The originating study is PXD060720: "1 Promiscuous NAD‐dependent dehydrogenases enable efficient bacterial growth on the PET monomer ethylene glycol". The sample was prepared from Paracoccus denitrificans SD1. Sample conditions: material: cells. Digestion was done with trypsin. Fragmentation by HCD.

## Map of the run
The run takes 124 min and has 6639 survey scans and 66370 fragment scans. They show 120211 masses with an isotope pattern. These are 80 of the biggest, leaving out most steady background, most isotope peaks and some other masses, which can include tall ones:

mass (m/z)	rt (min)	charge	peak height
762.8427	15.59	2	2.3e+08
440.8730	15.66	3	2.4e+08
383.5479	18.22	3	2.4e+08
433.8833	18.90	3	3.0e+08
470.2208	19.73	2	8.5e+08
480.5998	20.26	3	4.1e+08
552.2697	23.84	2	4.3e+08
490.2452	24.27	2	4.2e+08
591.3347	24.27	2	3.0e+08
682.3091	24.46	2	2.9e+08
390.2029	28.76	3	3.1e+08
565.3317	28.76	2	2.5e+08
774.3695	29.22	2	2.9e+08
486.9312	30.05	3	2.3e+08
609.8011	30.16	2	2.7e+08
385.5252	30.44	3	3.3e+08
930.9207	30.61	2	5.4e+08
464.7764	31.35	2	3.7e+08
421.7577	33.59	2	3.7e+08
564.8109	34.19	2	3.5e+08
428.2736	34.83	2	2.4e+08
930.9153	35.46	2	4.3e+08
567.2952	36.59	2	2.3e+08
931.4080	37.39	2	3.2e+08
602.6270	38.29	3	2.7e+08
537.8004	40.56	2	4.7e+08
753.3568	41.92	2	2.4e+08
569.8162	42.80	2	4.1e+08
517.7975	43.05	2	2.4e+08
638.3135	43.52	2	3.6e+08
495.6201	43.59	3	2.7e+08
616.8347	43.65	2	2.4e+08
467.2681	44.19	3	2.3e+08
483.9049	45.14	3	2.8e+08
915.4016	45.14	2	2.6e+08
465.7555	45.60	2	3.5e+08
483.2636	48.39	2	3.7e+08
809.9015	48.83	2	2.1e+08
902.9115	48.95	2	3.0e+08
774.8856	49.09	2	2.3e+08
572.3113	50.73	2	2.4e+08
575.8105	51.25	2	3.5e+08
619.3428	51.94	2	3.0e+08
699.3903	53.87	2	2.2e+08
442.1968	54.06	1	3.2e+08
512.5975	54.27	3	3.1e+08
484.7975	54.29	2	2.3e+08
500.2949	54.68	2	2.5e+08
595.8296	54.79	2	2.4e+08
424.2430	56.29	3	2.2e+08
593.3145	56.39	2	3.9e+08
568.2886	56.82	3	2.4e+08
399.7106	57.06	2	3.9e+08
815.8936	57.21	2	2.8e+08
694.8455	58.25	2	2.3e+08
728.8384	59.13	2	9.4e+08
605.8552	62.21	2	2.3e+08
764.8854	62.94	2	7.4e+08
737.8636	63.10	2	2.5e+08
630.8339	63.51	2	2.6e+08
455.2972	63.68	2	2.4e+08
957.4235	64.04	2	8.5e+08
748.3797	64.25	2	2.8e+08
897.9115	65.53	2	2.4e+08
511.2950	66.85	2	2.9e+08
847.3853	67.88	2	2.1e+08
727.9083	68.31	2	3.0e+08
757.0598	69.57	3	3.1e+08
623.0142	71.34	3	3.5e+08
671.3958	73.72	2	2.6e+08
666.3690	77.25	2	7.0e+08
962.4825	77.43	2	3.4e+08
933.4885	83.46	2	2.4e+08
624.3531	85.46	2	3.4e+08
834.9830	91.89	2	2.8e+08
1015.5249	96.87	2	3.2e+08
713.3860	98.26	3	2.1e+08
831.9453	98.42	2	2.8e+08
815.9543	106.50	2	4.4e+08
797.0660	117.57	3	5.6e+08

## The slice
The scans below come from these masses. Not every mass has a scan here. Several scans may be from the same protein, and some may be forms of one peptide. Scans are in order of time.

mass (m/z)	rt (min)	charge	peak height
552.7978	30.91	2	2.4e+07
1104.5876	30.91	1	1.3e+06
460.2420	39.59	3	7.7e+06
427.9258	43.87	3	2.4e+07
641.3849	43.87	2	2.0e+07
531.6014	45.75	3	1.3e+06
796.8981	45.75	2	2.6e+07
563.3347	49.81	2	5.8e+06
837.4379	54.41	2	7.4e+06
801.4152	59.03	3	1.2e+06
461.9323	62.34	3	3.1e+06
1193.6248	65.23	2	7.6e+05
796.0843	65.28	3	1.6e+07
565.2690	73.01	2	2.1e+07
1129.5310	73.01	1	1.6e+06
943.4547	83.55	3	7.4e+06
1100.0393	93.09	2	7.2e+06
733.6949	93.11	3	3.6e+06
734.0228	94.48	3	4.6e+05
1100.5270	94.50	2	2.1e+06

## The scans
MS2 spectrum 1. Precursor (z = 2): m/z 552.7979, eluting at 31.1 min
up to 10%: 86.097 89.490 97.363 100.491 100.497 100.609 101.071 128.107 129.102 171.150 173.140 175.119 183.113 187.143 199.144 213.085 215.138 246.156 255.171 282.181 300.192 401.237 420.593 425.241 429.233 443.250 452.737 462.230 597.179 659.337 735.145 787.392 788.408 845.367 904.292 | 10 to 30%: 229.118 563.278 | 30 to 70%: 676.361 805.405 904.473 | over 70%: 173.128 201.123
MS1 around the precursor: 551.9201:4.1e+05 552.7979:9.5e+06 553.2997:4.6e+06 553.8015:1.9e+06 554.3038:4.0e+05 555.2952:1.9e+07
Fragment ions: 86.097 -> immonium L/I, 171.150 -> internal VV-CO, 173.128 -> a2, 175.119 -> y1, 183.113 -> b2-H2O, 187.143 -> internal LT-CO, 199.144 -> internal VV, 201.123 -> b2, 215.138 -> internal LT, 229.118 -> internal VE, 246.156 -> y2, 282.181 -> b3-H2O, 300.192 -> b3, 401.237 -> a4, 429.233 -> b4, 443.250 -> internal VELT, 452.737 -> y8²⁺, 462.230 -> y4, 563.278 -> y5, 659.337 -> y6-NH3, 676.361 -> y6, 787.392 -> y7-H2O, 805.405 -> y7, 904.473 -> y8
Candidates, best first: {"TVVELTSEAR": "99%"}
Protein: Protease FtsH subunit HflC (Pden_3671, A1B894)

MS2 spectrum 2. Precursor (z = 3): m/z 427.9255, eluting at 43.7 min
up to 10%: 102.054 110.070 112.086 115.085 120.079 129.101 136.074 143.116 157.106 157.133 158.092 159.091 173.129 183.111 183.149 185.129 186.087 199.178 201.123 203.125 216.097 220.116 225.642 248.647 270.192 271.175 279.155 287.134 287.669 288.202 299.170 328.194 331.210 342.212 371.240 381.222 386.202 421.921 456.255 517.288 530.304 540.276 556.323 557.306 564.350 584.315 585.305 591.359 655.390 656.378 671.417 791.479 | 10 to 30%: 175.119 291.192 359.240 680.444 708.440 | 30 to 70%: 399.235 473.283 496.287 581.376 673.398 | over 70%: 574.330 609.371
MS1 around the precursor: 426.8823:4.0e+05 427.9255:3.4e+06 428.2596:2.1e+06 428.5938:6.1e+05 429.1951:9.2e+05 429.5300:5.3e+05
Fragment ions: 102.054 -> immonium E, 112.086 -> immonium R-NH3, 157.106 -> y1-H2O, 157.133 -> internal AI-CO, 158.092 -> y1-NH3, 173.129 -> internal VT-CO, 175.119 -> y1, 183.111 -> internal VT-H2O, 185.129 -> internal AI, 186.087 -> internal NA, 201.123 -> internal VT, 216.097 -> internal TN, 248.647 -> b4²⁺, 270.192 -> b2, 271.175 -> y2-NH3, 279.155 -> y5-NH3²⁺, 287.134 -> internal TNA, 287.669 -> y5²⁺, 288.202 -> y2, 299.170 -> internal NAI, 328.194 -> y6-H2O²⁺, 342.212 -> y3-NH3, 359.240 -> y3, 371.240 -> a3, 381.222 -> b3-H2O, 386.202 -> internal VTNA, 399.235 -> b3, 421.921 -> precursor-H2O³⁺, 456.255 -> y4-NH3, 473.283 -> y4, 496.287 -> b4, 556.323 -> y5-H2O, 557.306 -> y5-NH3, 574.330 -> y5, 581.376 -> a5, 591.359 -> b5-H2O, 609.371 -> b5, 655.390 -> y6-H2O, 656.378 -> y6-NH3, 673.398 -> y6, 680.444 -> a6, 708.440 -> b6, 791.479 -> b7-H2O
Candidates, best first: {"RLEPIVTNAIR": "99%"}
Protein: Protease FtsH subunit HflC (Pden_3671, A1B894)

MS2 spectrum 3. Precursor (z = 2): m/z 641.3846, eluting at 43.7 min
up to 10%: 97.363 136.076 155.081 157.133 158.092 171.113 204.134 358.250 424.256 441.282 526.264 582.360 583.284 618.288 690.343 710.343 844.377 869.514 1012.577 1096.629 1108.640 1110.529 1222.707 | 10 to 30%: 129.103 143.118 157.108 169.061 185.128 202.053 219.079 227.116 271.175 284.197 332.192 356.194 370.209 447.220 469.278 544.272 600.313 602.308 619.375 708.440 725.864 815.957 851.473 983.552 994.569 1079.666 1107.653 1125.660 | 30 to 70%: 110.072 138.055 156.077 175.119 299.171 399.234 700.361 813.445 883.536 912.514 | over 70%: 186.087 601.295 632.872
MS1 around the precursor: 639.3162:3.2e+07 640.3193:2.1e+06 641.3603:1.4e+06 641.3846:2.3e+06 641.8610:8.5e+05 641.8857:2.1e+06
The same neutral mass as scan 2, at another charge and at about the same time. Recurring here: that scan's b3, b6 and y1.
Fragment ions: 157.108 -> y1-H2O, 158.092 -> y1-NH3, 175.119 -> y1, 271.175 -> y2-NH3, 299.171 -> internal NAI, 399.234 -> b3, 632.872 -> precursor-NH3²⁺, 708.440 -> b6, 883.536 -> y8, 994.569 -> b9, 1012.577 -> y9, 1107.653 -> b10, 1108.640 -> y10-NH3, 1125.660 -> y10
Candidates, best first: {"RLEPIVTNAIR": "99%"}
Protein: Protease FtsH subunit HflC (Pden_3671, A1B894)

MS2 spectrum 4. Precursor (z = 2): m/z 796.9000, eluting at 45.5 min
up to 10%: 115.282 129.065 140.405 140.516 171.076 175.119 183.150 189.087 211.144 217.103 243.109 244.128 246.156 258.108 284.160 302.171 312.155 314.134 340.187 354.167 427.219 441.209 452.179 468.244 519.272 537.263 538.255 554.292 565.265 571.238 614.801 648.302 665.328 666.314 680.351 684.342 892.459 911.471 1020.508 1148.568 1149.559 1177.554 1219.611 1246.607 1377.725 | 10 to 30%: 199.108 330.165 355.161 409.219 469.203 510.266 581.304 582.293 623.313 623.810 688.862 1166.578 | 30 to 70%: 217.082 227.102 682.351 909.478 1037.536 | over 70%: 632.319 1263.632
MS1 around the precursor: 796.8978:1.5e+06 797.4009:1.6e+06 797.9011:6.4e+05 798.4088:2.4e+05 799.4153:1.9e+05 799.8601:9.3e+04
Fragment ions: 175.119 -> y1, 183.150 -> internal LP-CO, 189.087 -> a2, 199.108 -> internal PE-CO, 211.144 -> internal LP, 217.082 -> b2, 227.102 -> internal PE, 243.109 -> internal QN, 246.156 -> y2, 258.108 -> internal EQ, 302.171 -> a3, 312.155 -> b3-H2O, 330.165 -> b3, 340.187 -> internal LPE, 355.161 -> internal PEQ, 409.219 -> y3, 427.219 -> b4, 468.244 -> internal LPEQ, 469.203 -> internal PEQN, 510.266 -> y4, 519.272 -> y9²⁺, 538.255 -> b5-H2O, 581.304 -> y5, 623.313 -> y11-H2O²⁺, 623.810 -> y11-NH3²⁺, 632.319 -> y11²⁺, 665.328 -> y6-NH3, 666.314 -> b6-H2O, 680.351 -> y12-NH3²⁺, 682.351 -> y6, 688.862 -> y12²⁺, 892.459 -> y8-NH3, 909.478 -> y8, 1020.508 -> y9-NH3, 1037.536 -> y9, 1148.568 -> y10-H2O, 1149.559 -> y10-NH3, 1166.578 -> y10, 1246.607 -> y11-NH3, 1263.632 -> y11
Candidates, best first: {"TDLPEQNLTATYAR": "99%"}
Protein: Protease FtsH subunit HflC (Pden_3671, A1B894)

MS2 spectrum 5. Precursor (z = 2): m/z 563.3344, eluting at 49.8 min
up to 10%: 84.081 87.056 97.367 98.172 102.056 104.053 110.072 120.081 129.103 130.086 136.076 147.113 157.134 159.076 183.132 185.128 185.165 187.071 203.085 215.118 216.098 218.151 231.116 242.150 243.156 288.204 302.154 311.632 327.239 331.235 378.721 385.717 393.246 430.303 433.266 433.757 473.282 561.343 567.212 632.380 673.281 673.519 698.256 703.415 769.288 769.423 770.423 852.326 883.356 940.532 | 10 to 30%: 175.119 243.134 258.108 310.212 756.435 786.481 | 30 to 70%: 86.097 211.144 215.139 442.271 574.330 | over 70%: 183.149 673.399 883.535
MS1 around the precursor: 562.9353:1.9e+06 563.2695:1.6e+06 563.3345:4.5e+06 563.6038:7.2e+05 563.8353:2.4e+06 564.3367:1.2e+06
Against scan 3, this peptide measures about 156.10 Da lighter. The peaks in common include that scan's y1 and y8. Shifted by that mass: that scan's b3 to 243.134 (b2 here).
Fragment ions: 86.097 -> immonium L/I, 87.056 -> immonium N, 102.056 -> immonium E, 157.134 -> internal AI-CO, 175.119 -> y1, 183.149 -> internal PI-CO, 185.128 -> internal AI, 211.144 -> internal PI, 215.139 -> a2, 216.098 -> internal TN, 243.134 -> b2, 288.204 -> y2, 310.212 -> internal PIV, 433.266 -> y8-H2O²⁺, 433.757 -> y8-NH3²⁺, 442.271 -> y8²⁺, 473.282 -> y4, 574.330 -> y5, 673.399 -> y6, 786.481 -> y7, 883.535 -> y8
Candidates, best first: {"LEPIVTNAIR": "99%"}
Protein: Protease FtsH subunit HflC (Pden_3671, A1B894)

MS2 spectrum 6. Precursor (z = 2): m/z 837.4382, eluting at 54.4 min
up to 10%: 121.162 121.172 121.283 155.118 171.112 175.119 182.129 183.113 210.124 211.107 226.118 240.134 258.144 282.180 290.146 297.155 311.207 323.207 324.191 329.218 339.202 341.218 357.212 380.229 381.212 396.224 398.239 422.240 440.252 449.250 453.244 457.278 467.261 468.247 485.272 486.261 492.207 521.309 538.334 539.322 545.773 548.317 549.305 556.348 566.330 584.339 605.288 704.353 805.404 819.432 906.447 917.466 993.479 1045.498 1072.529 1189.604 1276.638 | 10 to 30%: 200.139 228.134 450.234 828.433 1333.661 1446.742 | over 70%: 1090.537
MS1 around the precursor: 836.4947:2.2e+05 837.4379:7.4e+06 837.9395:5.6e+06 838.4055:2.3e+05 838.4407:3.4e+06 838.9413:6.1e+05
Fragment ions: 171.112 -> internal LG, 175.119 -> y1, 200.139 -> a2, 210.124 -> b2-H2O, 211.107 -> b2-NH3, 228.134 -> b2, 240.134 -> internal LGS-H2O, 258.144 -> internal LGS, 290.146 -> y2, 323.207 -> b3-H2O, 324.191 -> b3-NH3, 341.218 -> b3, 357.212 -> internal VLGS, 380.229 -> b4-H2O, 381.212 -> b4-NH3, 398.239 -> b4, 457.278 -> a5, 467.261 -> b5-H2O, 468.247 -> b5-NH3, 485.272 -> b5, 492.207 -> y4, 545.773 -> y10²⁺, 556.348 -> a6, 566.330 -> b6-H2O, 584.339 -> b6, 605.288 -> y5, 704.353 -> y6, 805.404 -> y7, 828.433 -> precursor-H2O²⁺, 906.447 -> y8, 993.479 -> y9, 1072.529 -> y10-H2O, 1090.537 -> y10, 1189.604 -> y11, 1276.638 -> y12, 1333.661 -> y13, 1446.742 -> y14
Candidates, best first: {"QVLGSVPSTTVLSDDR": "99%"}
Protein: Protease FtsH subunit HflC (Pden_3671, A1B894)

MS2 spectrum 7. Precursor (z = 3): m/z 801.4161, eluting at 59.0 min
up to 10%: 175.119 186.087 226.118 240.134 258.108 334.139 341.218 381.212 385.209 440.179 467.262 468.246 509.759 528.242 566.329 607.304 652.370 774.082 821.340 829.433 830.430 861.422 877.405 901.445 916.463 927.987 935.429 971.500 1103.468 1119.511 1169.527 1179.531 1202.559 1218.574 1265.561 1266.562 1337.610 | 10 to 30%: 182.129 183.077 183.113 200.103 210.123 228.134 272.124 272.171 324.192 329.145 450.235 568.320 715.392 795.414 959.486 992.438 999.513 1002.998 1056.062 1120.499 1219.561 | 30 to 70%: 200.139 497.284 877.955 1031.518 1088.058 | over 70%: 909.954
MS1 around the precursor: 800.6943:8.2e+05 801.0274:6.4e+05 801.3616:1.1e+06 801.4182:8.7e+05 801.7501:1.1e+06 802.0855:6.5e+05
Against scan 6, this peptide measures about 728.36 Da heavier. Recurring here: scan 6's b2, b3 and y1. Shifted by that mass, divided by the ion's charge: that scan's y10²⁺ to 909.954 (y16²⁺ here).
Fragment ions: 175.119 -> y1, 200.139 -> a2, 210.123 -> b2-H2O, 228.134 -> b2, 324.192 -> b3-NH3, 341.218 -> b3, 381.212 -> b4-NH3, 385.209 -> internal VPST, 467.262 -> b5-H2O, 468.246 -> b5-NH3, 509.759 -> y8²⁺, 566.329 -> b6-H2O, 795.414 -> precursor-H2O³⁺, 861.422 -> y15²⁺, 877.955 -> y16-CH4SO²⁺, 901.445 -> y16-NH3²⁺, 909.954 -> y16²⁺, 959.486 -> y17²⁺, 999.513 -> y19-CH4SO²⁺, 1002.998 -> y18²⁺, 1031.518 -> y19²⁺, 1056.062 -> y20-CH4SO²⁺, 1088.058 -> y20²⁺, 1202.559 -> y10-H2O
Candidates, best first: {"QVLGSVPSTTVLSDDRTPLM[+15.9949]NR": "90%"}
Protein: Protease FtsH subunit HflC (Pden_3671, A1B894)
Probably mixed in: AQEAGAFGFGQASDM[+15.9949]SNFAPQPR/3 at m/z 800.70, with 200.103 -> b2, 272.171 -> y2, 329.145 -> b3, 497.284 -> y4, 528.242 -> b6, 568.320 -> y5, 715.392 -> y6, 829.433 -> y7, 916.463 -> y8, 1265.561 -> y11

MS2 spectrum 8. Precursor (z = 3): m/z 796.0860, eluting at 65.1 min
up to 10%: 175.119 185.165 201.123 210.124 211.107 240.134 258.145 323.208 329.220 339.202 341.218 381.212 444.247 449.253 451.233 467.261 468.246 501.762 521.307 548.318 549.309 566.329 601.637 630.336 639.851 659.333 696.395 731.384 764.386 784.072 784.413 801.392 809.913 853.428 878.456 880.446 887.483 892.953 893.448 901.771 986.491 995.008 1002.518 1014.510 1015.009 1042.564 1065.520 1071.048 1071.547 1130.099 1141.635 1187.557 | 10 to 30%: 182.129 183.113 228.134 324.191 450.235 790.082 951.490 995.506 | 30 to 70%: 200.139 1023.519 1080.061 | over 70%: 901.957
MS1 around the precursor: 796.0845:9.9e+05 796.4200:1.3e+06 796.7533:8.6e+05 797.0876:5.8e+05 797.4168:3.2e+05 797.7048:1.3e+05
Relative to scan 7, this peptide measures about 15.99 Da lighter. Recurring here: that scan's b2, b3 and y1. Shifted by that mass, divided by the ion's charge: scan 7's y8²⁺ to 501.762, y15²⁺ to 853.428, y16²⁺ to 901.957, y17²⁺ to 951.490, y18²⁺ to 995.008.
Fragment ions: 175.119 -> y1, 183.113 -> internal TV-H2O, 200.139 -> a2, 201.123 -> internal TV, 210.124 -> b2-H2O, 211.107 -> b2-NH3, 228.134 -> b2, 240.134 -> internal LGS-H2O, 258.145 -> internal LGS, 323.208 -> b3-H2O, 324.191 -> b3-NH3, 341.218 -> b3, 381.212 -> b4-NH3, 444.247 -> y7²⁺, 467.261 -> b5-H2O, 468.246 -> b5-NH3, 501.762 -> y8²⁺, 566.329 -> b6-H2O, 630.336 -> y5, 659.333 -> y11²⁺, 731.384 -> y6, 790.082 -> precursor-H2O³⁺, 801.392 -> y14-NH3²⁺, 809.913 -> y14²⁺, 853.428 -> y15²⁺, 887.483 -> y7, 892.953 -> y16-H2O²⁺, 893.448 -> y16-NH3²⁺, 901.957 -> y16²⁺, 951.490 -> y17²⁺, 986.491 -> y18-NH3²⁺, 995.008 -> y18²⁺, 995.506 -> y18²⁺+i, 1002.518 -> y8, 1014.510 -> y19-H2O²⁺, 1015.009 -> y19-NH3²⁺, 1023.519 -> y19²⁺, 1071.048 -> y20-H2O²⁺, 1071.547 -> y20-NH3²⁺, 1080.061 -> y20²⁺, 1187.557 -> y10-NH3
Candidates, best first: {"QVLGSVPSTTVLSDDRTPLMNR": "99%"}
Protein: Protease FtsH subunit HflC (Pden_3671, A1B894)

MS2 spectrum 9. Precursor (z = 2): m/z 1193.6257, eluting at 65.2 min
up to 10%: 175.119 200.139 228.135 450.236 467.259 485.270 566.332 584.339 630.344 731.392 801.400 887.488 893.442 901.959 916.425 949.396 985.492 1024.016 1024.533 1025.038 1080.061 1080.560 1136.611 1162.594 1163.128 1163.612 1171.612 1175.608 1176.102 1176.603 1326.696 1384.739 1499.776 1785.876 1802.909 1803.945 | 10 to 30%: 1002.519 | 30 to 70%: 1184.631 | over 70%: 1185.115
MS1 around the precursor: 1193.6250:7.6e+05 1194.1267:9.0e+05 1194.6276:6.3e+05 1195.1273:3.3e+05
The same neutral mass as scan 8, at another charge and at about the same time. Shared peaks include that scan's b2, y1, y5, y6, y7, y8, y16²⁺ and y20²⁺.
Fragment ions: 175.119 -> y1, 200.139 -> a2, 228.135 -> b2, 467.259 -> b5-H2O, 485.270 -> b5, 566.332 -> b6-H2O, 584.339 -> b6, 630.344 -> y5, 731.392 -> y6, 801.400 -> y14-NH3²⁺, 887.488 -> y7, 893.442 -> y16-NH3²⁺, 901.959 -> y16²⁺, 985.492 -> y8-NH3, 1002.519 -> y8, 1080.061 -> y20²⁺, 1184.631 -> precursor-H2O²⁺, 1185.115 -> precursor-NH3²⁺, 1384.739 -> b14, 1499.776 -> b15, 1785.876 -> y16-NH3, 1802.909 -> y16
Candidates, best first: {"QVLGSVPSTTVLSDDRTPLMNR": "90%"}
Protein: Protease FtsH subunit HflC (Pden_3671, A1B894)

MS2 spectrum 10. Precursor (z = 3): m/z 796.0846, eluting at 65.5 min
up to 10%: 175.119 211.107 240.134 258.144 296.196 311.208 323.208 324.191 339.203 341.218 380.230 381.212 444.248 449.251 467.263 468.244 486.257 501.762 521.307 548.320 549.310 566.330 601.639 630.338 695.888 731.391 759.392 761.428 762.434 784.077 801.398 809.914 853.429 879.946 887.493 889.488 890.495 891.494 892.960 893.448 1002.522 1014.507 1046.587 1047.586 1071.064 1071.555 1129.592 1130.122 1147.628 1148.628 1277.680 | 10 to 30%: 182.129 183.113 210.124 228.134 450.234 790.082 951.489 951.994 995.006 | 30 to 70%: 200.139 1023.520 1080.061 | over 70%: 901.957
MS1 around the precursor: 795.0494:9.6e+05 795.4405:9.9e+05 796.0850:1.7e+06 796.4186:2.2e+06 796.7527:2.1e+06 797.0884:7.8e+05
Same precursor as scan 8 and at about the same time. Recurring here: scan 8's y8²⁺, y14²⁺, y15²⁺, y16²⁺, y17²⁺, y18²⁺, y19²⁺ and y20²⁺.
Fragment ions: 175.119 -> y1, 200.139 -> a2, 210.124 -> b2-H2O, 211.107 -> b2-NH3, 228.134 -> b2, 240.134 -> internal LGS-H2O, 258.144 -> internal LGS, 323.208 -> b3-H2O, 324.191 -> b3-NH3, 341.218 -> b3, 380.230 -> b4-H2O, 381.212 -> b4-NH3, 444.248 -> y7²⁺, 467.263 -> b5-H2O, 468.244 -> b5-NH3, 486.257 -> internal PSTTV, 501.762 -> y8²⁺, 566.330 -> b6-H2O, 630.338 -> y5, 731.391 -> y6, 759.392 -> y13²⁺, 790.082 -> precursor-H2O³⁺, 801.398 -> y14-NH3²⁺, 809.914 -> y14²⁺, 853.429 -> y15²⁺, 887.493 -> y7, 892.960 -> y16-H2O²⁺, 893.448 -> y16-NH3²⁺, 901.957 -> y16²⁺, 951.489 -> y17²⁺, 951.994 -> y17²⁺+i, 995.006 -> y18²⁺, 1002.522 -> y8, 1014.507 -> y19-H2O²⁺, 1023.520 -> y19²⁺, 1071.064 -> y20-H2O²⁺, 1071.555 -> y20-NH3²⁺, 1080.061 -> y20²⁺, 1129.592 -> y21²⁺
Candidates, best first: {"QVLGSVPSTTVLSDDRTPLMNR": "99%"}
Protein: Protease FtsH subunit HflC (Pden_3671, A1B894)

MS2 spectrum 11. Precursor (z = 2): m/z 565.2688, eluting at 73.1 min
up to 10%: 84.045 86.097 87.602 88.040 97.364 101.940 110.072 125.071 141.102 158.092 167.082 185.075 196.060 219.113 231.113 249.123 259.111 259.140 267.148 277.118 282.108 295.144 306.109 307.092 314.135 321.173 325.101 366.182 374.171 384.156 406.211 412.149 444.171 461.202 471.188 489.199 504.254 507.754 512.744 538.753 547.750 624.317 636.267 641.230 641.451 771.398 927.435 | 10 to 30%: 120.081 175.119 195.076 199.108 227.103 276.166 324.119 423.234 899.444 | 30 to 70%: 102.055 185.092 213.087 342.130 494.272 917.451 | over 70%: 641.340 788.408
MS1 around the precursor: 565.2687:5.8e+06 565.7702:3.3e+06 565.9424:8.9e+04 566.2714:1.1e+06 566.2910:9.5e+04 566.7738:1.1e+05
Fragment ions: 84.045 -> immonium E-H2O, 88.040 -> a1, 102.055 -> immonium E, 120.081 -> immonium F, 158.092 -> y1-NH3, 175.119 -> y1, 185.092 -> a2, 195.076 -> b2-H2O, 199.108 -> internal PE-CO, 213.087 -> b2, 219.113 -> internal FA, 227.103 -> internal PE, 231.113 -> internal FT-H2O, 249.123 -> internal FT, 259.140 -> y2-NH3, 267.148 -> internal FF-CO, 276.166 -> y2, 277.118 -> internal EF, 295.144 -> internal FF, 314.135 -> a3, 321.173 -> y5²⁺, 324.119 -> b3-H2O, 342.130 -> b3, 366.182 -> internal FFA, 374.171 -> internal PEF, 406.211 -> y3-NH3, 423.234 -> y3, 461.202 -> a4, 471.188 -> b4-H2O, 489.199 -> b4, 494.272 -> y4, 507.754 -> y8²⁺, 624.317 -> y5-NH3, 636.267 -> b5, 641.340 -> y5, 788.408 -> y6, 899.444 -> y7-H2O, 917.451 -> y7
Candidates, best first: {"DPEFFAFTR": "99%"}
Protein: Protease FtsH subunit HflC (Pden_3671, A1B894)

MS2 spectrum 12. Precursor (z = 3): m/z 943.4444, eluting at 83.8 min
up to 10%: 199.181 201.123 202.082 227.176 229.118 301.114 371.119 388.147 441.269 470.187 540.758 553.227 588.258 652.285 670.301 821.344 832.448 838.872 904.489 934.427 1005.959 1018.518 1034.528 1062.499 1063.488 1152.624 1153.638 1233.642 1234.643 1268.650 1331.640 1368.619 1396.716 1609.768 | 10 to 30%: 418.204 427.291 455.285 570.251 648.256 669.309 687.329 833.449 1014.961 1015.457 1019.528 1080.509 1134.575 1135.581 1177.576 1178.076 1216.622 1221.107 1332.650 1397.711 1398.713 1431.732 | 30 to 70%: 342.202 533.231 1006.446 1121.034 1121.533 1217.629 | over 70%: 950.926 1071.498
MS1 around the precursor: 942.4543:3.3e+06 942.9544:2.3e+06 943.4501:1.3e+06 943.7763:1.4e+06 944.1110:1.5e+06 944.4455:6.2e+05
Fragment ions: 201.123 -> internal SL, 202.082 -> internal NS, 301.114 -> b3, 371.119 -> b4-NH3, 388.147 -> b4, 418.204 -> y4, 533.231 -> y5, 540.758 -> y9²⁺, 570.251 -> b6-H2O, 588.258 -> b6, 648.256 -> y6, 670.301 -> b7-NH3, 687.329 -> b7, 950.926 -> y16²⁺, 1005.959 -> y17-H2O²⁺, 1006.446 -> y17-NH3²⁺, 1014.961 -> y17²⁺, 1015.457 -> y17²⁺+i, 1062.499 -> y9-H2O, 1063.488 -> y9-NH3, 1071.498 -> y18²⁺, 1080.509 -> y9, 1121.034 -> y19²⁺, 1121.533 -> y19²⁺+i, 1135.581 -> b11-H2O, 1177.576 -> y20²⁺, 1178.076 -> y20²⁺+i
Candidates, best first: {"GENSSLVIQPQGEFFDYLRN[+0.9840]DGADR": "90%"}
Protein: Protease FtsH subunit HflC (Pden_3671, A1B894)

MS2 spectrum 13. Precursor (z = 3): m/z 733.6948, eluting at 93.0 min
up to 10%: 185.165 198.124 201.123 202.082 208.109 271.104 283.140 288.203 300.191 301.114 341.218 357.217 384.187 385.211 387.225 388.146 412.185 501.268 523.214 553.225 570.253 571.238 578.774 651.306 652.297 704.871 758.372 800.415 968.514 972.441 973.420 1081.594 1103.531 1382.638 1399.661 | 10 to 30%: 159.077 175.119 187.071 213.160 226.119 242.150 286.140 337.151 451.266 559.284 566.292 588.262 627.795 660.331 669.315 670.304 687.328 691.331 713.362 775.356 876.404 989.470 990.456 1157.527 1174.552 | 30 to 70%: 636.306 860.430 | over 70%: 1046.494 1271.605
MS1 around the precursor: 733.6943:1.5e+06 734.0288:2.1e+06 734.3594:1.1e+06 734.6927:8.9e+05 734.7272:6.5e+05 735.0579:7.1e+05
Compared with scan 12, this peptide measures about 629.25 Da lighter. Recurring here: scan 12's b3, b4, b6 and b7. Shifted by that mass, divided by the ion's charge: scan 12's y9 to 451.266 (y3 here), y16²⁺ to 636.306 (y10²⁺ here).
Fragment ions: 159.077 -> a2, 175.119 -> y1, 185.165 -> internal LV-CO, 187.071 -> b2, 198.124 -> internal QP-CO, 201.123 -> internal SL, 202.082 -> internal NS, 213.160 -> internal LV, 226.119 -> internal QP, 242.150 -> internal IQ, 283.140 -> internal PQG, 288.203 -> y2, 300.191 -> internal SLV, 301.114 -> b3, 341.218 -> internal VIQ, 387.225 -> internal SSLV, 388.146 -> b4, 412.185 -> internal PQGE, 451.266 -> y3, 566.292 -> y4, 570.253 -> b6-H2O, 571.238 -> b6-NH3, 578.774 -> y9-H2O²⁺, 588.262 -> b6, 627.795 -> y10-NH3²⁺, 636.306 -> y10²⁺, 669.315 -> b7-H2O, 670.304 -> b7-NH3, 687.328 -> b7, 691.331 -> y11-H2O²⁺, 713.362 -> y5, 800.415 -> b8, 860.430 -> y6, 972.441 -> y7-NH3, 989.470 -> y7, 1046.494 -> y8, 1157.527 -> y9-NH3, 1174.552 -> y9, 1271.605 -> y10, 1382.638 -> y11-NH3, 1399.661 -> y11
Candidates, best first: {"GENSSLVIQPQGEFFDYLR": "99%"}
Protein: Protease FtsH subunit HflC (Pden_3671, A1B894)

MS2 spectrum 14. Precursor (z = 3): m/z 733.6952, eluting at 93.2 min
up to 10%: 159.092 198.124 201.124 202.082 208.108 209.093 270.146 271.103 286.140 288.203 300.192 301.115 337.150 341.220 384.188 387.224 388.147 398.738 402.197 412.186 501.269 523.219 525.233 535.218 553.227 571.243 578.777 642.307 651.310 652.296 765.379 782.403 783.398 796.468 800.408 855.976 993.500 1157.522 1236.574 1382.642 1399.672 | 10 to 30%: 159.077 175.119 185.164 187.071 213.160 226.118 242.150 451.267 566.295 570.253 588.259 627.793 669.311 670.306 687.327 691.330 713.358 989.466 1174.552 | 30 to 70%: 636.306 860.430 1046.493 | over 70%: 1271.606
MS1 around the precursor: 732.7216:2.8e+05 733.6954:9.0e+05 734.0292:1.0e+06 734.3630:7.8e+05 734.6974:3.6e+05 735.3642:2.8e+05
Same precursor as scan 13 and at about the same time. Recurring here: that scan's y5, y6, y7, y8, y9, y10, y10²⁺ and y11.
Fragment ions: 159.077 -> a2, 175.119 -> y1, 185.164 -> internal LV-CO, 187.071 -> b2, 198.124 -> internal QP-CO, 201.124 -> internal SL, 202.082 -> internal NS, 213.160 -> internal LV, 226.118 -> internal QP, 242.150 -> internal IQ, 288.203 -> y2, 300.192 -> internal SLV, 301.115 -> b3, 341.220 -> internal VIQ, 387.224 -> internal SSLV, 388.147 -> b4, 402.197 -> internal NSSL, 412.186 -> internal PQGE, 451.267 -> y3, 566.295 -> y4, 570.253 -> b6-H2O, 571.243 -> b6-NH3, 578.777 -> y9-H2O²⁺, 588.259 -> b6, 627.793 -> y10-NH3²⁺, 636.306 -> y10²⁺, 669.311 -> b7-H2O, 670.306 -> b7-NH3, 687.327 -> b7, 691.330 -> y11-H2O²⁺, 713.358 -> y5, 782.403 -> b8-H2O, 783.398 -> b8-NH3, 800.408 -> b8, 860.430 -> y6, 989.466 -> y7, 1046.493 -> y8, 1157.522 -> y9-NH3, 1174.552 -> y9, 1271.606 -> y10, 1382.642 -> y11-NH3, 1399.672 -> y11
Candidates, best first: {"GENSSLVIQPQGEFFDYLR": "99%"}
Protein: Protease FtsH subunit HflC (Pden_3671, A1B894)

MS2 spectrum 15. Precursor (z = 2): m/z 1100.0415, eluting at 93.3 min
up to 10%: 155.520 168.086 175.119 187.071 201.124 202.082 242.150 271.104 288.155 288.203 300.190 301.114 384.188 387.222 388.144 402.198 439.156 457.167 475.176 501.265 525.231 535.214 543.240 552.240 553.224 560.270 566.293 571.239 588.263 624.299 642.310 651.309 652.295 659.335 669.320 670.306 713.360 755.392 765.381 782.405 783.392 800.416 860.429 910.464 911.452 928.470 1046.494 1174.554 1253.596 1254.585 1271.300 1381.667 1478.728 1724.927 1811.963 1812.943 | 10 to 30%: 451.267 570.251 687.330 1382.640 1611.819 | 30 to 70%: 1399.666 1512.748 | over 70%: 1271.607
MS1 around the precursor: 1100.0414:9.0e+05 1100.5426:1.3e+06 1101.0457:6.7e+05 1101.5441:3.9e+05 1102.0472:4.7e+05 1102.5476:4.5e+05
Same neutral mass as scan 14, in a different charge state and at about the same time. Recurring here: scan 14's y3, y4, y5, y6, y8, y9, y10 and y11.
Fragment ions: 175.119 -> y1, 187.071 -> b2, 201.124 -> internal SL, 202.082 -> internal NS, 242.150 -> internal IQ, 288.155 -> internal SSL, 288.203 -> y2, 300.190 -> internal SLV, 301.114 -> b3, 387.222 -> internal SSLV, 388.144 -> b4, 402.198 -> internal NSSL, 451.267 -> y3, 457.167 -> b5-H2O, 475.176 -> b5, 560.270 -> a6, 566.293 -> y4, 570.251 -> b6-H2O, 571.239 -> b6-NH3, 588.263 -> b6, 659.335 -> a7, 669.320 -> b7-H2O, 670.306 -> b7-NH3, 687.330 -> b7, 713.360 -> y5, 782.405 -> b8-H2O, 783.392 -> b8-NH3, 800.416 -> b8, 860.429 -> y6, 910.464 -> b9-H2O, 911.452 -> b9-NH3, 928.470 -> b9, 1046.494 -> y8, 1174.554 -> y9, 1253.596 -> y10-H2O, 1254.585 -> y10-NH3, 1271.607 -> y10, 1382.640 -> y11-NH3, 1399.666 -> y11, 1512.748 -> y12, 1611.819 -> y13
Candidates, best first: {"GENSSLVIQPQGEFFDYLR": "99%"}
Protein: Protease FtsH subunit HflC (Pden_3671, A1B894)

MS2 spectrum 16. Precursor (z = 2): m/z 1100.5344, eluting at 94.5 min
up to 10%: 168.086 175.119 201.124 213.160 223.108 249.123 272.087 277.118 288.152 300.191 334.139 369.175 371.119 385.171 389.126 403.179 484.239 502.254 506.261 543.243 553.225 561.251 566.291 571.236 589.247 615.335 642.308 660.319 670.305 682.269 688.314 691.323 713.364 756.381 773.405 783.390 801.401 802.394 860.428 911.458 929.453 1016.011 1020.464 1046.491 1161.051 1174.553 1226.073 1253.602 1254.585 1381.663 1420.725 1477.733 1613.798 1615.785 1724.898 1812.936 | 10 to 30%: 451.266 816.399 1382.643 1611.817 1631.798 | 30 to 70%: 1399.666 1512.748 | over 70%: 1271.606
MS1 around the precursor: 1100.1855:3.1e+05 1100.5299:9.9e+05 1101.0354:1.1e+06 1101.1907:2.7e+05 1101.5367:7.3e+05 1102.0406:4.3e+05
Against scan 15, this peptide measures about 0.99 Da heavier. Shared peaks include that scan's y5, y6, y8, y9, y10, y11, y12 and y13. Moved by the same mass: that scan's b4 to 389.126, b6 to 589.247, b7 to 688.314, b8 to 801.401, b9 to 929.453.
Fragment ions: 175.119 -> y1, 201.124 -> internal SL, 213.160 -> internal LV, 249.123 -> internal EF-CO, 277.118 -> internal EF, 300.191 -> internal SLV, 334.139 -> internal GEF, 371.119 -> b4-H2O, 389.126 -> b4, 403.179 -> internal N[+0.9840]SSL, 451.266 -> y3, 561.251 -> a6, 566.291 -> y4, 571.236 -> b6-H2O, 589.247 -> b6, 660.319 -> a7, 670.305 -> b7-H2O, 688.314 -> b7, 691.323 -> y11-H2O²⁺, 713.364 -> y5, 773.405 -> a8, 783.390 -> b8-H2O, 801.401 -> b8, 860.428 -> y6, 929.453 -> b9, 1046.491 -> y8, 1174.553 -> y9, 1253.602 -> y10-H2O, 1254.585 -> y10-NH3, 1271.606 -> y10, 1381.663 -> y11-H2O, 1382.643 -> y11-NH3, 1399.666 -> y11, 1512.748 -> y12, 1611.817 -> y13, 1724.898 -> y14
Candidates, best first: {"GEN[+0.9840]SSLVIQPQGEFFDYLR": "95%"}
Protein: Protease FtsH subunit HflC (Pden_3671, A1B894)

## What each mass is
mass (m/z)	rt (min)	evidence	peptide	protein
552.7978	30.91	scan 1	TVVELTSEAR	Protease FtsH subunit HflC (A1B894)
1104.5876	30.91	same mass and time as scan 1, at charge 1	TVVELTSEAR	Protease FtsH subunit HflC (A1B894)
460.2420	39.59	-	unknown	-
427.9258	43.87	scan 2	RLEPIVTNAIR	Protease FtsH subunit HflC (A1B894)
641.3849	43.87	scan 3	RLEPIVTNAIR	Protease FtsH subunit HflC (A1B894)
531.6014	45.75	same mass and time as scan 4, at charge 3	TDLPEQNLTATYAR	Protease FtsH subunit HflC (A1B894)
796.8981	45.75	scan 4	TDLPEQNLTATYAR	Protease FtsH subunit HflC (A1B894)
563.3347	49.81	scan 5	LEPIVTNAIR	Protease FtsH subunit HflC (A1B894)
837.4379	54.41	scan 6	QVLGSVPSTTVLSDDR	Protease FtsH subunit HflC (A1B894)
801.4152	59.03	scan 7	QVLGSVPSTTVLSDDRTPLM[+15.9949]NR	Protease FtsH subunit HflC (A1B894)
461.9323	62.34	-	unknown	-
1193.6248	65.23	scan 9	QVLGSVPSTTVLSDDRTPLMNR	Protease FtsH subunit HflC (A1B894)
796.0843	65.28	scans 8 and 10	QVLGSVPSTTVLSDDRTPLMNR	Protease FtsH subunit HflC (A1B894)
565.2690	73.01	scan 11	DPEFFAFTR	Protease FtsH subunit HflC (A1B894)
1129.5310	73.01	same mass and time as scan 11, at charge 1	DPEFFAFTR	Protease FtsH subunit HflC (A1B894)
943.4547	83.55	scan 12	GENSSLVIQPQGEFFDYLRN[+0.9840]DGADR	Protease FtsH subunit HflC (A1B894)
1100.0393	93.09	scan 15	GENSSLVIQPQGEFFDYLR	Protease FtsH subunit HflC (A1B894)
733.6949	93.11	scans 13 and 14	GENSSLVIQPQGEFFDYLR	Protease FtsH subunit HflC (A1B894)
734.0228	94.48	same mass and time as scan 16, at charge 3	GEN[+0.9840]SSLVIQPQGEFFDYLR	Protease FtsH subunit HflC (A1B894)
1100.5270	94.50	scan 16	GEN[+0.9840]SSLVIQPQGEFFDYLR	Protease FtsH subunit HflC (A1B894)

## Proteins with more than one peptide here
- Scans 1, 2, 3, 4, 5, 6, 7, 8, 9, 10, 11, 12, 13, 14, 15 and 16: 9 peptides of Protease FtsH subunit HflC (Pden_3671, A1B894). These scans cover residues 116-148, 172-185, 215-224, 249-257 and 268-292 of its 369 residues.